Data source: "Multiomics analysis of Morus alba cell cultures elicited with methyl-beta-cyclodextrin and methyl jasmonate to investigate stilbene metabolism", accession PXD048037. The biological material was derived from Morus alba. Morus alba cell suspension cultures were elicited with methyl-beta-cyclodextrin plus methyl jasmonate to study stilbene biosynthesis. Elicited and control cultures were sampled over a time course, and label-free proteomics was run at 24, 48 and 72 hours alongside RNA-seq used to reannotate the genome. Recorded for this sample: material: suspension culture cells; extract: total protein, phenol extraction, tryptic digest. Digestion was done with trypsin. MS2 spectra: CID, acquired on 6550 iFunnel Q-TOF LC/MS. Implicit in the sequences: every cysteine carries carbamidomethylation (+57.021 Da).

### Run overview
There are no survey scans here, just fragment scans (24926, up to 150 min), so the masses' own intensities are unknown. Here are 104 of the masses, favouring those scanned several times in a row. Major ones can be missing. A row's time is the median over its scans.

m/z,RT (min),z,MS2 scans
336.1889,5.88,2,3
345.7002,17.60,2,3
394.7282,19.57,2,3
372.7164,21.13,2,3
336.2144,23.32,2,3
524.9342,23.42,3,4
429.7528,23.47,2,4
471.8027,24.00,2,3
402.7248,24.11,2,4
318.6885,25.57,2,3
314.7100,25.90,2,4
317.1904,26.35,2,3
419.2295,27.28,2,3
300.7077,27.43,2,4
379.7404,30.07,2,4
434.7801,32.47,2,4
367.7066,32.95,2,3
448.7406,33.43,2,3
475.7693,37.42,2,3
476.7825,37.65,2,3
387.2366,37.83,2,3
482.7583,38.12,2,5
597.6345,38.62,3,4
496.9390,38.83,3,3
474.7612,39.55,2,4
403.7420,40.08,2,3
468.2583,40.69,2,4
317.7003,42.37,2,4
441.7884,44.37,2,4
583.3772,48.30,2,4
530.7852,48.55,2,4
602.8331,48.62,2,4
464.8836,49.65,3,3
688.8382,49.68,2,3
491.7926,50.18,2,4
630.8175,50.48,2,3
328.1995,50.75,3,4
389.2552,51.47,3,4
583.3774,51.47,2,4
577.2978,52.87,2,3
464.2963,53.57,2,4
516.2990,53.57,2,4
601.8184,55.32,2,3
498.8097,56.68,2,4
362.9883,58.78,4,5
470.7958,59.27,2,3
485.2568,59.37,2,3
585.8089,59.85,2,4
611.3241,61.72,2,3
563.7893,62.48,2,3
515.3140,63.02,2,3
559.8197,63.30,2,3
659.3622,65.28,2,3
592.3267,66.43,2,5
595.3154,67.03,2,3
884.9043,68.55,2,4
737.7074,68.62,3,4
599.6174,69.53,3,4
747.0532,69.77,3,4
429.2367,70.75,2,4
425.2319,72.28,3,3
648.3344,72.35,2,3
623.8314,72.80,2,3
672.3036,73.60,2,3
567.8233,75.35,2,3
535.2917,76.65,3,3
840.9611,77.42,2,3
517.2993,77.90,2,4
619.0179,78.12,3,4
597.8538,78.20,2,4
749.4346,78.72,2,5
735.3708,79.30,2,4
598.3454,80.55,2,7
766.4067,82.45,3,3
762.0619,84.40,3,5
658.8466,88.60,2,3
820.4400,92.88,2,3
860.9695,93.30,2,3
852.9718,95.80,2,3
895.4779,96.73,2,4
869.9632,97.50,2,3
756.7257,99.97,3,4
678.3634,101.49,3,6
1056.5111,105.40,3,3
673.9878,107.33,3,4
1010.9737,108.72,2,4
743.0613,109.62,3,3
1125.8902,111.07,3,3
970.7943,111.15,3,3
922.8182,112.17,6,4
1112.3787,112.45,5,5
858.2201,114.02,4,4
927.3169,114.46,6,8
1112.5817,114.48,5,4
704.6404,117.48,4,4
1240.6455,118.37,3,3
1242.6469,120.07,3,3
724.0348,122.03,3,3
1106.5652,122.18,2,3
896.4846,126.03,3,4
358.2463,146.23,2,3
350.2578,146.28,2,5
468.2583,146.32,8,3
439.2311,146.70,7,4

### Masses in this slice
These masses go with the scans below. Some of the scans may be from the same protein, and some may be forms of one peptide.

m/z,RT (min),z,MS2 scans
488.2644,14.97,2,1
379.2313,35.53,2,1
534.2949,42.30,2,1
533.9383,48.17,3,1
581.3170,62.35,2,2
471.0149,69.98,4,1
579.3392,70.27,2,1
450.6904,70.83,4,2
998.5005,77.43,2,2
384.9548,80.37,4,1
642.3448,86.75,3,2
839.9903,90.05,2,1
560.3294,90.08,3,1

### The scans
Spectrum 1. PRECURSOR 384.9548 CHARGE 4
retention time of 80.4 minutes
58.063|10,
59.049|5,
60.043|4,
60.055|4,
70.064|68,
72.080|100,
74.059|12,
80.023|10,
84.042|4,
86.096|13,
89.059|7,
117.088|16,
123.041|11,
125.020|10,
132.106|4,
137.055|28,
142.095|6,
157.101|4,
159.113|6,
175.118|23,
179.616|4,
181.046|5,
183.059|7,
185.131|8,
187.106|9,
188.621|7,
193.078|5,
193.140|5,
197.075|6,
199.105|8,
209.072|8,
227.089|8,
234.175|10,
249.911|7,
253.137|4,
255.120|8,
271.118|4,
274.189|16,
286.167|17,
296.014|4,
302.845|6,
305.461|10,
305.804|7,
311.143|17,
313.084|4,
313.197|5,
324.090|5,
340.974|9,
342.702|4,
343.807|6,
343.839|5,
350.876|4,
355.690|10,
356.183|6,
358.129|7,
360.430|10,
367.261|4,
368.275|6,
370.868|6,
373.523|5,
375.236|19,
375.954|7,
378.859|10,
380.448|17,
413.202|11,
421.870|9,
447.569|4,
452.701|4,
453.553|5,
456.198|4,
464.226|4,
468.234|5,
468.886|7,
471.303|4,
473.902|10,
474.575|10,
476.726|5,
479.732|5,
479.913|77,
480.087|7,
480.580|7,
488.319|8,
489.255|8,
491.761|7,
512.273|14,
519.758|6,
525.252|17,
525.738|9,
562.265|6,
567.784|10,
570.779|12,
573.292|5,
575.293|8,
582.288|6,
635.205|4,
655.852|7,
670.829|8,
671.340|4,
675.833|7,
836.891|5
Possible peptides:
- VPTVDVSVVDLTVR + a potassium ion in place of a proton (+37.956 Da) (site open): 0.40
Peak assignments: 175.118 y1 | 274.189 y2 | 375.236 y3 | 488.319 y4 | 570.779 y10^2+ | 512.273 b5 | 562.265 y10-NH3^2+ | 380.448 precursor-H2O^4+ | 413.202 internal-PTVD | 70.064 imm(P) | 72.080 imm(V) | 86.096 imm(L/I)

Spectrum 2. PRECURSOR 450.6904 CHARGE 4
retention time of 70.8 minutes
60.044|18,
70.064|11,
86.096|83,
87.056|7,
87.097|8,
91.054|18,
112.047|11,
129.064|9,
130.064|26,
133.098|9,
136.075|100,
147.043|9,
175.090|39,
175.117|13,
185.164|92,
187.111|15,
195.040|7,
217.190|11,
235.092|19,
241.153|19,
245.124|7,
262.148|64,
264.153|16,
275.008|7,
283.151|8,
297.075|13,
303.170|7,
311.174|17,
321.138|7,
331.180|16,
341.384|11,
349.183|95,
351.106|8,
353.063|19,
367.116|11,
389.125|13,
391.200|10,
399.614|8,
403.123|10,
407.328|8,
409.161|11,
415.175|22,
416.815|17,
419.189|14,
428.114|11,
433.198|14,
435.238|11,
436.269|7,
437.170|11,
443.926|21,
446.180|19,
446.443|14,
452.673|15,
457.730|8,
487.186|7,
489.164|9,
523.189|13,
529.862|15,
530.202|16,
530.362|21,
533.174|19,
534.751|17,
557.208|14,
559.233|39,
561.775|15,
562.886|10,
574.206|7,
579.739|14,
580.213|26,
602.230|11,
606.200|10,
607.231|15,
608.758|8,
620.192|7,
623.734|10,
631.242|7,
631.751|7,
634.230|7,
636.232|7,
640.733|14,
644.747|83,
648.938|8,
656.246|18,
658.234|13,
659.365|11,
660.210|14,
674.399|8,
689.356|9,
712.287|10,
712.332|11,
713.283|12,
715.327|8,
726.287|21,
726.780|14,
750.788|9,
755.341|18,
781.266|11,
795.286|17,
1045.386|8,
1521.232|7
Possible peptides:
- LVSWYDNEWGYSSR and a calcium ion in place of two protons (+37.947 Da), position not fixed by the fragments: 0.40
Peak assignments: 175.117 y1 | 262.148 y2 | 349.183 y3 | 175.090 y3^2+ | 755.341 y6 | 750.788 y11^2+ | 1045.386 b8 | 245.124 y2-NH3 | 185.164 a2 | 446.180 precursor-H2O^4+ | 60.044 imm(S) | 86.096 imm(L/I) | 87.056 imm(N) | 136.075 imm(Y)

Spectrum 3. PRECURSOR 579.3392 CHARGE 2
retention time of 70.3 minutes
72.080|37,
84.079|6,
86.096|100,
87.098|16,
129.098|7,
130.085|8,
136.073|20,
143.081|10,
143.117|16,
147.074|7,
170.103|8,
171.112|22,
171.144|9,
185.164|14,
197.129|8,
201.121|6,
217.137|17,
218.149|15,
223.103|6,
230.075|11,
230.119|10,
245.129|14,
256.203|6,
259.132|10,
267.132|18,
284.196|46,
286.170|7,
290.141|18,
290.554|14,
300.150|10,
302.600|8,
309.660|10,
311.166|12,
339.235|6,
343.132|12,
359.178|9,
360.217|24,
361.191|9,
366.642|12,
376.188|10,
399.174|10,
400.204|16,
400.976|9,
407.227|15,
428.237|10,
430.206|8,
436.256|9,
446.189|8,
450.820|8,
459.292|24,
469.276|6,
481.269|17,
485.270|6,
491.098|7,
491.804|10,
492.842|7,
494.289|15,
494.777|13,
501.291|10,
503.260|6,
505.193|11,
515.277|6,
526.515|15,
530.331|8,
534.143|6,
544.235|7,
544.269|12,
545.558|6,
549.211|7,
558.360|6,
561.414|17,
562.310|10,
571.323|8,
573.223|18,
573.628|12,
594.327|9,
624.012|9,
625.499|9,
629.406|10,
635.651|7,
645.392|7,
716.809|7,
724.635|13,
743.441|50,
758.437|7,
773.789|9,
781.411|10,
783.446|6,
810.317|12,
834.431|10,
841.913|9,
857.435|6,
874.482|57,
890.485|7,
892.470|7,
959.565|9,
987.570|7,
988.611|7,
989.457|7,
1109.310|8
Possible peptides:
- GLLMNAVVAAAK: 0.99
Peak assignments: 218.149 y2 | 459.292 y5 | 558.360 y6 | 629.406 y7 | 743.441 y8 | 874.482 y9 | 987.570 y10 | 494.289 y10^2+ | 171.112 b2 | 284.196 b3 | 130.085 y1-NH3 | 201.121 y2-NH3 | 143.117 a2 | 256.203 a3 | 72.080 imm(V) | 86.096 imm(L/I) | 87.098 imm(L/I) iso1

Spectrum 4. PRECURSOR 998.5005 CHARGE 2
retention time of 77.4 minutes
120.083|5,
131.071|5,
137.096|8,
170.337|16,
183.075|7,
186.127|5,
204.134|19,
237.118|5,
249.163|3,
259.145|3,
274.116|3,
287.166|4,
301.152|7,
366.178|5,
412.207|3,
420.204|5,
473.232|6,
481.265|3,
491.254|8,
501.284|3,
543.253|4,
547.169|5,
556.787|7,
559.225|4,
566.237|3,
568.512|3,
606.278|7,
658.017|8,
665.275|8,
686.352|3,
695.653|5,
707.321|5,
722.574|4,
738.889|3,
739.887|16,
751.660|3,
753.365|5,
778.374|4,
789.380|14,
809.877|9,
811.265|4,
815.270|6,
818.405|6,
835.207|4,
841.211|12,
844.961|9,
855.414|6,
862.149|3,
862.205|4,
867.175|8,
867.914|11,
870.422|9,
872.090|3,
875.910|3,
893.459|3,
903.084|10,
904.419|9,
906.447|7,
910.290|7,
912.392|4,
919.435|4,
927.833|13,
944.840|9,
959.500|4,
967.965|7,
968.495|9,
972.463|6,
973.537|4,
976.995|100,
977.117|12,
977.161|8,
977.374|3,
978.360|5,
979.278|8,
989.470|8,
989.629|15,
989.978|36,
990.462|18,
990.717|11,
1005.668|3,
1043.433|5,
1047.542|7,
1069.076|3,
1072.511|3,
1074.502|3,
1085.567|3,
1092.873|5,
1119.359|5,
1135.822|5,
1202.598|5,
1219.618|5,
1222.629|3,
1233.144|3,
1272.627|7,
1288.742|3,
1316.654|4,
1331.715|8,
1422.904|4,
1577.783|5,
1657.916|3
Possible peptides: unknown

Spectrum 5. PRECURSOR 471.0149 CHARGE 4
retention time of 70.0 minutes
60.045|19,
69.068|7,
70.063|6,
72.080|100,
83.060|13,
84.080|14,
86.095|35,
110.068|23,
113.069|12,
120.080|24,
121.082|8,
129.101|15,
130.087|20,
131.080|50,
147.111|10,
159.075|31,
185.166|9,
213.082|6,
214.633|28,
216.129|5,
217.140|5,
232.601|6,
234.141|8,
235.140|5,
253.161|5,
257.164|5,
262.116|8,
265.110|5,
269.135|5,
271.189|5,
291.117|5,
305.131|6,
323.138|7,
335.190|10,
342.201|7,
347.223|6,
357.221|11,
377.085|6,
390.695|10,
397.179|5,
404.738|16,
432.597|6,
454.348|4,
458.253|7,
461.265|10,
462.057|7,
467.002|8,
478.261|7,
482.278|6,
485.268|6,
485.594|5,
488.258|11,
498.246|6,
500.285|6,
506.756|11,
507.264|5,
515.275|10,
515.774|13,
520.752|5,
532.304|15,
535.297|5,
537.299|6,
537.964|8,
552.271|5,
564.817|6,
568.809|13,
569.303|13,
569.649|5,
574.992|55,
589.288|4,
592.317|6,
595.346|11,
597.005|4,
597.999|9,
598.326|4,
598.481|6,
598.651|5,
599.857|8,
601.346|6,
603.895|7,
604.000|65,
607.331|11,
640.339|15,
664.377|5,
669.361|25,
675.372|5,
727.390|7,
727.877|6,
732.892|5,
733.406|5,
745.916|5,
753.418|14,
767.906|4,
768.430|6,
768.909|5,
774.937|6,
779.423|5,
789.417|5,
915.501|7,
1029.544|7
Possible peptides:
- ASIRPDIVNFVHANISK: 0.99
Peak assignments: 147.111 y1 | 234.141 y2 | 347.223 y3 | 461.265 y4 | 532.304 y5 | 669.361 y6 | 335.190 y6^2+ | 768.430 y7 | 915.501 y8 | 458.253 y8^2+ | 1029.544 y9 | 515.275 y9^2+ | 564.817 y10^2+ | 727.390 y13^2+ | 485.268 y13^3+ | 537.299 y14^3+ | 574.992 y15^3+ | 604.000 y16^3+ | 159.075 b2 | 214.633 b4^2+ | 640.339 b6 | 753.418 b7 | 675.372 b12^2+ | 767.906 b14^2+ | 129.101 y1-H2O | 130.087 y1-NH3 | 216.129 y2-H2O | 506.756 y9-NH3^2+ | 598.326 b11-NH3^2+ | 131.080 a2 | 262.116 internal-NF | 357.221 internal-SIR | 498.246 internal-NFVH | 60.045 imm(S) | 70.063 imm(P) | 72.080 imm(V) | 84.080 imm(K-NH3) | 86.095 imm(L/I) | 110.068 imm(H) | 120.080 imm(F) | 515.774 y9^2+ iso1

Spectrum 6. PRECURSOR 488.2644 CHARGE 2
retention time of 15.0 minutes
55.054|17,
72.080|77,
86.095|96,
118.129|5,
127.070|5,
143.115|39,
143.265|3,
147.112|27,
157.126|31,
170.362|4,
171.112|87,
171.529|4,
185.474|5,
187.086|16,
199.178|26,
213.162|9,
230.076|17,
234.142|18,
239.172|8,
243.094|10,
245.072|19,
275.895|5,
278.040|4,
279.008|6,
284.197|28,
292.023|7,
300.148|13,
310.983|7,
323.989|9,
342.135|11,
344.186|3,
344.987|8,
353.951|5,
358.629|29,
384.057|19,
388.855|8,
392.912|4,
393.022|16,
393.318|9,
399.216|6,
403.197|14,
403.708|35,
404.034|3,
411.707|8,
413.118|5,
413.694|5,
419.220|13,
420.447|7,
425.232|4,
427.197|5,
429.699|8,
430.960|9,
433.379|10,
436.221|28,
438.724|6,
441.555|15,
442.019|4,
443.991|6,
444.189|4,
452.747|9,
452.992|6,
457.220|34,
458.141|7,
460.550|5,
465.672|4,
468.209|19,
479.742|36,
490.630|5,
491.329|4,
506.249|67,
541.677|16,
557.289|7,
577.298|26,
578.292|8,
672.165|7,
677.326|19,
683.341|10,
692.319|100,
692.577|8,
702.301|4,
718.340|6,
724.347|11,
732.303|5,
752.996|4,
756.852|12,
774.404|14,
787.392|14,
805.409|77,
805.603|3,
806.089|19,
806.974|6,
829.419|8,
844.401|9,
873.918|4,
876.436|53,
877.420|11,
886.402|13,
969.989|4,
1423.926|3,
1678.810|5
Possible peptides:
- VALDASGQSK: 0.90
Peak assignments: 147.112 y1 | 234.142 y2 | 419.220 y4 | 506.249 y5 | 577.298 y6 | 692.319 y7 | 805.409 y8 | 403.197 y8^2+ | 876.436 y9 | 438.724 y9^2+ | 171.112 b2 | 284.197 b3 | 399.216 b4 | 557.289 b6 | 829.419 b9 | 344.186 y3-H2O | 787.392 y8-H2O | 724.347 b8-H2O | 143.115 a2 | 479.742 precursor-NH3^2+ | 72.080 imm(V) | 86.095 imm(L/I)

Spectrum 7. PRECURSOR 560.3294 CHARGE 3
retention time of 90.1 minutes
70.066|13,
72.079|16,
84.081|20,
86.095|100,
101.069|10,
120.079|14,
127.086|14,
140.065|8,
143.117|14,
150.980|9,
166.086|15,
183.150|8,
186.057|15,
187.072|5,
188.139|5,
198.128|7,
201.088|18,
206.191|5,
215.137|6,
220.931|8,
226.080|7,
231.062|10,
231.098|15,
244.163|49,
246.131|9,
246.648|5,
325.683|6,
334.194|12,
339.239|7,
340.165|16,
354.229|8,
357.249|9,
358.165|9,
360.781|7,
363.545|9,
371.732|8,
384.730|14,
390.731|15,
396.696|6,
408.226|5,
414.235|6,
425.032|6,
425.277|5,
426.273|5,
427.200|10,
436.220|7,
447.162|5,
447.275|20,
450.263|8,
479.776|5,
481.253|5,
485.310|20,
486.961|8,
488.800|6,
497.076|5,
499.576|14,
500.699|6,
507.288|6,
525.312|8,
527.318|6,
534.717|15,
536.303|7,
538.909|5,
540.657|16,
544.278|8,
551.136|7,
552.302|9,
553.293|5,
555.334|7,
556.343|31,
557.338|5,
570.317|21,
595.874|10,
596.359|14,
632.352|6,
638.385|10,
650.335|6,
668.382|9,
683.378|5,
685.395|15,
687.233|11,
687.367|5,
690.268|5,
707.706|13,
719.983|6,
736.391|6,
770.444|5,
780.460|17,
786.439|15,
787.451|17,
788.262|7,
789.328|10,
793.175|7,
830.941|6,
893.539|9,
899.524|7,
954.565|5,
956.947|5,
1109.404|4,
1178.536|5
Possible peptides:
- EGK[Carbamyl]LVPLLTEAGALPK: 0.70
- [Carbamyl]-EGKLVPLLTEAGALPK: 0.15
The site of the modification is ambiguous.
Peak assignments, taking the likeliest candidate: 244.163 y2 | 357.249 y3 | 485.310 y5 | 556.343 y6 | 685.395 y7 | 786.439 y8 | 899.524 y9 | 450.263 y9^2+ | 555.334 y11^2+ | 187.072 b2 | 358.165 b3 | 570.317 b5 | 334.194 b6^2+ | 780.460 b7 | 390.731 b7^2+ | 893.539 b8 | 447.275 b8^2+ | 339.239 y3-H2O | 596.359 y12-NH3^2+ | 340.165 b3-H2O | 553.293 b5-NH3 | 325.683 b6-NH3^2+ | 488.800 b9-H2O^2+ | 201.088 internal-EA | 215.137 internal-LT | 231.098 internal-TE | 425.277 internal-PLLT | 70.066 imm(P) | 72.079 imm(V) | 84.081 imm(K-NH3) | 86.095 imm(L/I)

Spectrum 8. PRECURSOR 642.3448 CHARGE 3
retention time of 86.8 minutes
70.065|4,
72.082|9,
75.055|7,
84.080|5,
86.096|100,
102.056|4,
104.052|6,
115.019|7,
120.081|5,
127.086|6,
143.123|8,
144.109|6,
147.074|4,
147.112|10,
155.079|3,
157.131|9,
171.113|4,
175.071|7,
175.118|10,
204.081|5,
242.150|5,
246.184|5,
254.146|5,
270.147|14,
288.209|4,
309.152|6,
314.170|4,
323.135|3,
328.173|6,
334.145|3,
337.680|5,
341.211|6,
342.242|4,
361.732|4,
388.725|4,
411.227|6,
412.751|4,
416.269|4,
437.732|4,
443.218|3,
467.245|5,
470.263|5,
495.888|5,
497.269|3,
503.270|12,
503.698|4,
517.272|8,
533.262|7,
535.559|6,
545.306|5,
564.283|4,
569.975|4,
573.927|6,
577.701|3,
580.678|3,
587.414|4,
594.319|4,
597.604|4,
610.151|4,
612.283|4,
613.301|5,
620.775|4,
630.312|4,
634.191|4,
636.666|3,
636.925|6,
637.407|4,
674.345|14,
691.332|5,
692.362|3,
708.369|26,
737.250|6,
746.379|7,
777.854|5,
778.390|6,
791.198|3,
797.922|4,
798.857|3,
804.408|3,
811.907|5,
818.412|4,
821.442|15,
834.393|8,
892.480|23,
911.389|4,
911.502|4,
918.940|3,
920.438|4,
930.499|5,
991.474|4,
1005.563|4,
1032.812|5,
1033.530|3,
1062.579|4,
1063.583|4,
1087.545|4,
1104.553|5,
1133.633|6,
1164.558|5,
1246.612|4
Possible peptides:
- SSIFDAK[Carbamyl]AGIALNSNFVK: 0.85
Peak assignments: 147.112 y1 | 246.184 y2 | 254.146 y4^2+ | 594.319 y5 | 708.369 y6 | 821.442 y7 | 411.227 y7^2+ | 892.480 y8 | 1005.563 y9 | 1062.579 y10 | 1133.633 y11 | 175.071 b2 | 920.438 b9 | 1033.530 b10 | 517.272 b10^2+ | 1104.553 b11 | 691.332 y6-NH3 | 804.408 y7-NH3 | 437.732 y8-H2O^2+ | 270.147 b3-H2O | 1087.545 b11-NH3 | 147.074 a2 | 636.666 precursor-NH3^3+ | 171.113 internal-GI | 242.150 internal-AGI | 72.082 imm(V) | 84.080 imm(K-NH3) | 86.096 imm(L/I) | 120.081 imm(F) | 1063.583 y10 iso1

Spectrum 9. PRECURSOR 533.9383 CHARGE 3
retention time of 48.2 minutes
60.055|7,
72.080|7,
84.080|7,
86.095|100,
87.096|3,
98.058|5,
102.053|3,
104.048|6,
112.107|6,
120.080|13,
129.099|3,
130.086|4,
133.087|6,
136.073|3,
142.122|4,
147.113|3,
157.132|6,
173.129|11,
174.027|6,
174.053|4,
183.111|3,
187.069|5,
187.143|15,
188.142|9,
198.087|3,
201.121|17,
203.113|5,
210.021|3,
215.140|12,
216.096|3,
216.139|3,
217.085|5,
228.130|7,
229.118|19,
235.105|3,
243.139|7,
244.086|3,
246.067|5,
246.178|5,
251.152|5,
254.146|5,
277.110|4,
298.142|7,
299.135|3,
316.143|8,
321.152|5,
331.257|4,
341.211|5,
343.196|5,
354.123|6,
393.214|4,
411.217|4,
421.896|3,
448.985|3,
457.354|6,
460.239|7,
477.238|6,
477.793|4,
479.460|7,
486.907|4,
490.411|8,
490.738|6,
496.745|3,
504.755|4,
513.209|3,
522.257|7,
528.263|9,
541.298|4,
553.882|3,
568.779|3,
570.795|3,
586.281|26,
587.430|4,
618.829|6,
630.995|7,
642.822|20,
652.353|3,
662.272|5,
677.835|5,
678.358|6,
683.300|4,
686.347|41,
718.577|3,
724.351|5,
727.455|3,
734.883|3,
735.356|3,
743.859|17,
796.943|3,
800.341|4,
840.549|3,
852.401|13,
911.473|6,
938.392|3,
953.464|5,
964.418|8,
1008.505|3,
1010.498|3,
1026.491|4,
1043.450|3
Possible peptides:
- LDSIYGSFEKPSEK: 0.99
Peak assignments: 147.113 y1 | 460.239 y4 | 1008.505 y9 | 504.755 y9^2+ | 586.281 y10^2+ | 642.822 y11^2+ | 686.347 y12^2+ | 743.859 y13^2+ | 229.118 b2 | 130.086 y1-NH3 | 677.835 y12-NH3^2+ | 735.356 y13-NH3^2+ | 298.142 b3-H2O | 411.217 b4-H2O | 201.121 a2 | 528.263 precursor-NH3^3+ | 84.080 imm(K-NH3) | 86.095 imm(L/I) | 120.080 imm(F) | 136.073 imm(Y)

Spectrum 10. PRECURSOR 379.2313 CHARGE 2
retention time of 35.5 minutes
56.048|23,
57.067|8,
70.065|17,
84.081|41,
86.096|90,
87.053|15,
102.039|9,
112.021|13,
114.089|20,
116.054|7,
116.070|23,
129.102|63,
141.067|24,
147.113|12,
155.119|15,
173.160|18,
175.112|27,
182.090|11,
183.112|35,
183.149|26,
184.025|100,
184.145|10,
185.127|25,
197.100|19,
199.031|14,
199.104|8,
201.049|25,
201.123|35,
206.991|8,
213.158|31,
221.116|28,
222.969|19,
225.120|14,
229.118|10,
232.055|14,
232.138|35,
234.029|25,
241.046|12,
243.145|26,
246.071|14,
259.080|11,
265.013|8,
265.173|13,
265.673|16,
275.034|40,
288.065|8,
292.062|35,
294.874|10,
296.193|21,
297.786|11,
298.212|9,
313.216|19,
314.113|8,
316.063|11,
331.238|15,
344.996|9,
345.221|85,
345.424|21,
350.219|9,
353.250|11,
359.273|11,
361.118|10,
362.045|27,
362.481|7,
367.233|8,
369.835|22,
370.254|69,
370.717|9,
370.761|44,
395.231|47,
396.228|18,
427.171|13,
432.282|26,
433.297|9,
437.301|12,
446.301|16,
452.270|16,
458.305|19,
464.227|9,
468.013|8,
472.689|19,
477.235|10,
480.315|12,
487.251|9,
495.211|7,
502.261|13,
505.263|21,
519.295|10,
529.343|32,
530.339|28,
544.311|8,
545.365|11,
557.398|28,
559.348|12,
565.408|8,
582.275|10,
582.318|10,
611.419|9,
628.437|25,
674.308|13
Possible peptides:
- LDALLGR: 0.15
- LDALIGR: 0.15
- LDAILGR: 0.15
Leucine and isoleucine cannot be told apart here.
Peak assignments, taking the likeliest candidate: 232.138 y2 | 345.221 y3 | 458.305 y4 | 529.343 y5 | 265.173 y5^2+ | 229.118 b2 | 395.231 b4-H2O | 201.123 a2 | 370.717 precursor-NH3^2+ | 86.096 imm(L/I)

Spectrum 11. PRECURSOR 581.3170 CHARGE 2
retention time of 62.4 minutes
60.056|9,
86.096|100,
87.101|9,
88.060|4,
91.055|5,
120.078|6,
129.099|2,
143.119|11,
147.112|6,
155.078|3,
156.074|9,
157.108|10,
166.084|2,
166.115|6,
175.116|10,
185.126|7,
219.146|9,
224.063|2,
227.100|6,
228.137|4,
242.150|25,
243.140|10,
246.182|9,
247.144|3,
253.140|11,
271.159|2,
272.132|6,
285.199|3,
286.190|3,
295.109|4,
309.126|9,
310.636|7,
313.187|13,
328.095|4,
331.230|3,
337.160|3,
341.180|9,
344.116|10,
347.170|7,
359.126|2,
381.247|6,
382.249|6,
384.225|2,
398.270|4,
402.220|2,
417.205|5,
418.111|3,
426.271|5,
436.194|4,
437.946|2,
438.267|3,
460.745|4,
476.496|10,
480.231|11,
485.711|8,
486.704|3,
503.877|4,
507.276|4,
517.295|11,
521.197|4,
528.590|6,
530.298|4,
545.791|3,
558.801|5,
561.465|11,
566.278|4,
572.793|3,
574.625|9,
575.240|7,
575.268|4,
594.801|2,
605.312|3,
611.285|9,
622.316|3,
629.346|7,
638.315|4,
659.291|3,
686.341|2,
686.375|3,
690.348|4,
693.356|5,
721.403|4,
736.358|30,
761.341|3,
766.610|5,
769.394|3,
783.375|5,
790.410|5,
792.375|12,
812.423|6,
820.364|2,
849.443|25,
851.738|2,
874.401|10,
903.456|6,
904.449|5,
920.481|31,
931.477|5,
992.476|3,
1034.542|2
Possible peptides:
- AGIALNS[Formyl]NFVK: 0.85
Peak assignments: 147.112 y1 | 246.182 y2 | 622.316 y5 | 736.358 y6 | 849.443 y7 | 920.481 y8 | 460.745 y8^2+ | 517.295 y9^2+ | 545.791 y10^2+ | 242.150 b3 | 313.187 b4 | 426.271 b5 | 769.394 b8 | 903.456 y8-NH3 | 638.315 b7-NH3 | 572.793 precursor-NH3^2+ | 86.096 imm(L/I) | 120.078 imm(F) | 87.101 imm(L/I) iso1

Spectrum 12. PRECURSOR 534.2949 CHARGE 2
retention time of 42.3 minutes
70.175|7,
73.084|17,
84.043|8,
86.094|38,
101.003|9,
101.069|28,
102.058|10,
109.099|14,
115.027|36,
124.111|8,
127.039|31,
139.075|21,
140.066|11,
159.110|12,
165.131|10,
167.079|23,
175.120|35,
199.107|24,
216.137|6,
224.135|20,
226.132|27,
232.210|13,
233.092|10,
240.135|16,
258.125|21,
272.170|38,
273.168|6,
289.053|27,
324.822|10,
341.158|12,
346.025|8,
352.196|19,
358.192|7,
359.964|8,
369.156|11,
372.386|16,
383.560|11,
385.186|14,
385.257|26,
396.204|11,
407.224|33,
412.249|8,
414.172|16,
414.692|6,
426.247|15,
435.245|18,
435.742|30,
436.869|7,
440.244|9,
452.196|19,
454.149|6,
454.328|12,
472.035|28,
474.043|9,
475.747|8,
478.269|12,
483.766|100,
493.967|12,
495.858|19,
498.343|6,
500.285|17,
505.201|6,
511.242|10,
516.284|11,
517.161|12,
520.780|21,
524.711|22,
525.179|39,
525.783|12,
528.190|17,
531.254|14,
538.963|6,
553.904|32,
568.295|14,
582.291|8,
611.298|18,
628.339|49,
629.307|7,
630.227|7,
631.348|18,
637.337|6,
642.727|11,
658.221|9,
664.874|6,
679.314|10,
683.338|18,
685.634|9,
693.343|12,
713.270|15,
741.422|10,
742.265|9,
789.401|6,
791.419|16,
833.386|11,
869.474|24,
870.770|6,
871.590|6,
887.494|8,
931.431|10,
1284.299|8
Possible peptides:
- TPQLQDIPR: 0.99
Peak assignments: 175.120 y1 | 272.170 y2 | 385.257 y3 | 500.285 y4 | 628.339 y5 | 741.422 y6 | 869.474 y7 | 435.245 y7^2+ | 483.766 y8^2+ | 199.107 b2 | 440.244 b4 | 683.338 b6 | 426.247 y7-H2O^2+ | 525.783 precursor-NH3^2+ | 84.043 imm(Q-NH3) | 86.094 imm(L/I) | 101.069 imm(Q)

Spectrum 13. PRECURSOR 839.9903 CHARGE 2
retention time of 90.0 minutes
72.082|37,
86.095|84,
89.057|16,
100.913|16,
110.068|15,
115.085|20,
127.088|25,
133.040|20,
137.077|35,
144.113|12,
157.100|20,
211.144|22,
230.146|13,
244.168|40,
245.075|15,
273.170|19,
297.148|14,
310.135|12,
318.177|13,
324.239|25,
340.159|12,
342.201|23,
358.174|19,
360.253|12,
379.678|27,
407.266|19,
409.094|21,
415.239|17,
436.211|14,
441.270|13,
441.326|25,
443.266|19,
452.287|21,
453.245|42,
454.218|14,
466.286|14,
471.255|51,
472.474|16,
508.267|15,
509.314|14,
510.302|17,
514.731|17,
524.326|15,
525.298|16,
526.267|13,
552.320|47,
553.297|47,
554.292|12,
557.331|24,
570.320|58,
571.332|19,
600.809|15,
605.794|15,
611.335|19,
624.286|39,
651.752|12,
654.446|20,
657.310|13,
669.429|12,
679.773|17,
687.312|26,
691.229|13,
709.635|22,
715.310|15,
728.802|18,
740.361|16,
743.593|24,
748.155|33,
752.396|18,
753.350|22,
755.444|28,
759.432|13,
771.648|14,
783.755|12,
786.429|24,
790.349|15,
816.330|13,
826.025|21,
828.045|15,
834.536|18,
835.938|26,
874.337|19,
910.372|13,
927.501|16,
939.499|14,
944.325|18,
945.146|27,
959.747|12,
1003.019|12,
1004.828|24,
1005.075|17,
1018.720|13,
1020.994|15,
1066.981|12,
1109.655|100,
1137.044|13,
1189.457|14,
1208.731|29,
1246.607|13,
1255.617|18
Possible peptides:
- EGK[Carbamyl]LVPLLTEAGALPK: 0.25
- [Carbamyl]-EGKLVPLLTEAGALPK: 0.10
The site of the modification is ambiguous.
Peak assignments, taking the likeliest candidate: 244.168 y2 | 786.429 y8 | 1109.655 y11 | 1208.731 y12 | 358.174 b3 | 471.255 b4 | 570.320 b5 | 340.159 b3-H2O | 453.245 b4-H2O | 552.320 b5-H2O | 553.297 b5-NH3 | 72.082 imm(V) | 86.095 imm(L/I)

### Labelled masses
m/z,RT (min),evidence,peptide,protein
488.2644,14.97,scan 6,VALDASGQSK,Polyadenylate-binding protein (W9SEC5)
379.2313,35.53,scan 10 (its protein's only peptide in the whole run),LDALLGR (only a guess),"IST1-like protein (W9RM52), if the peptide is right (rests on one peptide)"
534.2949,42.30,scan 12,TPQLQDIPR,DUF1421 domain-containing protein (W9STD6)
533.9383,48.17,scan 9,LDSIYGSFEKPSEK,60S ribosomal protein L4 (W9S2S7)
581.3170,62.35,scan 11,AGIALNS[Formyl]NFVK,Glyceraldehyde-3-phosphate dehydrogenase (W9RTC6)
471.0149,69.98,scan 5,ASIRPDIVNFVHANISK,60S ribosomal protein L4 (W9S2S7)
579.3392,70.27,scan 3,GLLMNAVVAAAK,P5CRI
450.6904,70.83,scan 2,LVSWYDNEWGYSSR with a calcium ion in place of two protons (+37.947 Da) (unlocalised) (only a guess),"Glyceraldehyde-3-phosphate dehydrogenase (W9RTC6), if the peptide is right"
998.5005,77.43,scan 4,unknown,-
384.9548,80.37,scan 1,"VPTVDVSVVDLTVR plus a potassium ion in place of a proton (+37.956 Da), site not determined (only a guess)","Glyceraldehyde-3-phosphate dehydrogenase (W9RTC6), if the peptide is right"
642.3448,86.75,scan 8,SSIFDAK[Carbamyl]AGIALNSNFVK,Glyceraldehyde-3-phosphate dehydrogenase (W9RTC6)
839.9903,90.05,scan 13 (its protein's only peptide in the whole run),EGK[Carbamyl]LVPLLTEAGALPK (only a guess),"Glutaredoxin (X2C0H0), if the peptide is right (rests on one peptide)"
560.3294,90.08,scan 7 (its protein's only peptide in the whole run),EGK[Carbamyl]LVPLLTEAGALPK (site uncertain),Glutaredoxin (X2C0H0) (rests on one peptide)

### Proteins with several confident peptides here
- Scans 5 and 9: 2 peptides of 60S ribosomal protein L4 (L484_003849, W9S2S7, Morus notabilis). These scans cover residues 36-52 and 267-280 of its 408 residues.
- Scans 8 and 11: 2 peptides of Glyceraldehyde-3-phosphate dehydrogenase (L484_006727, W9RTC6, Morus notabilis). These scans cover residues 297-314 of its 341 residues. Scans 1 and 2 may belong here too.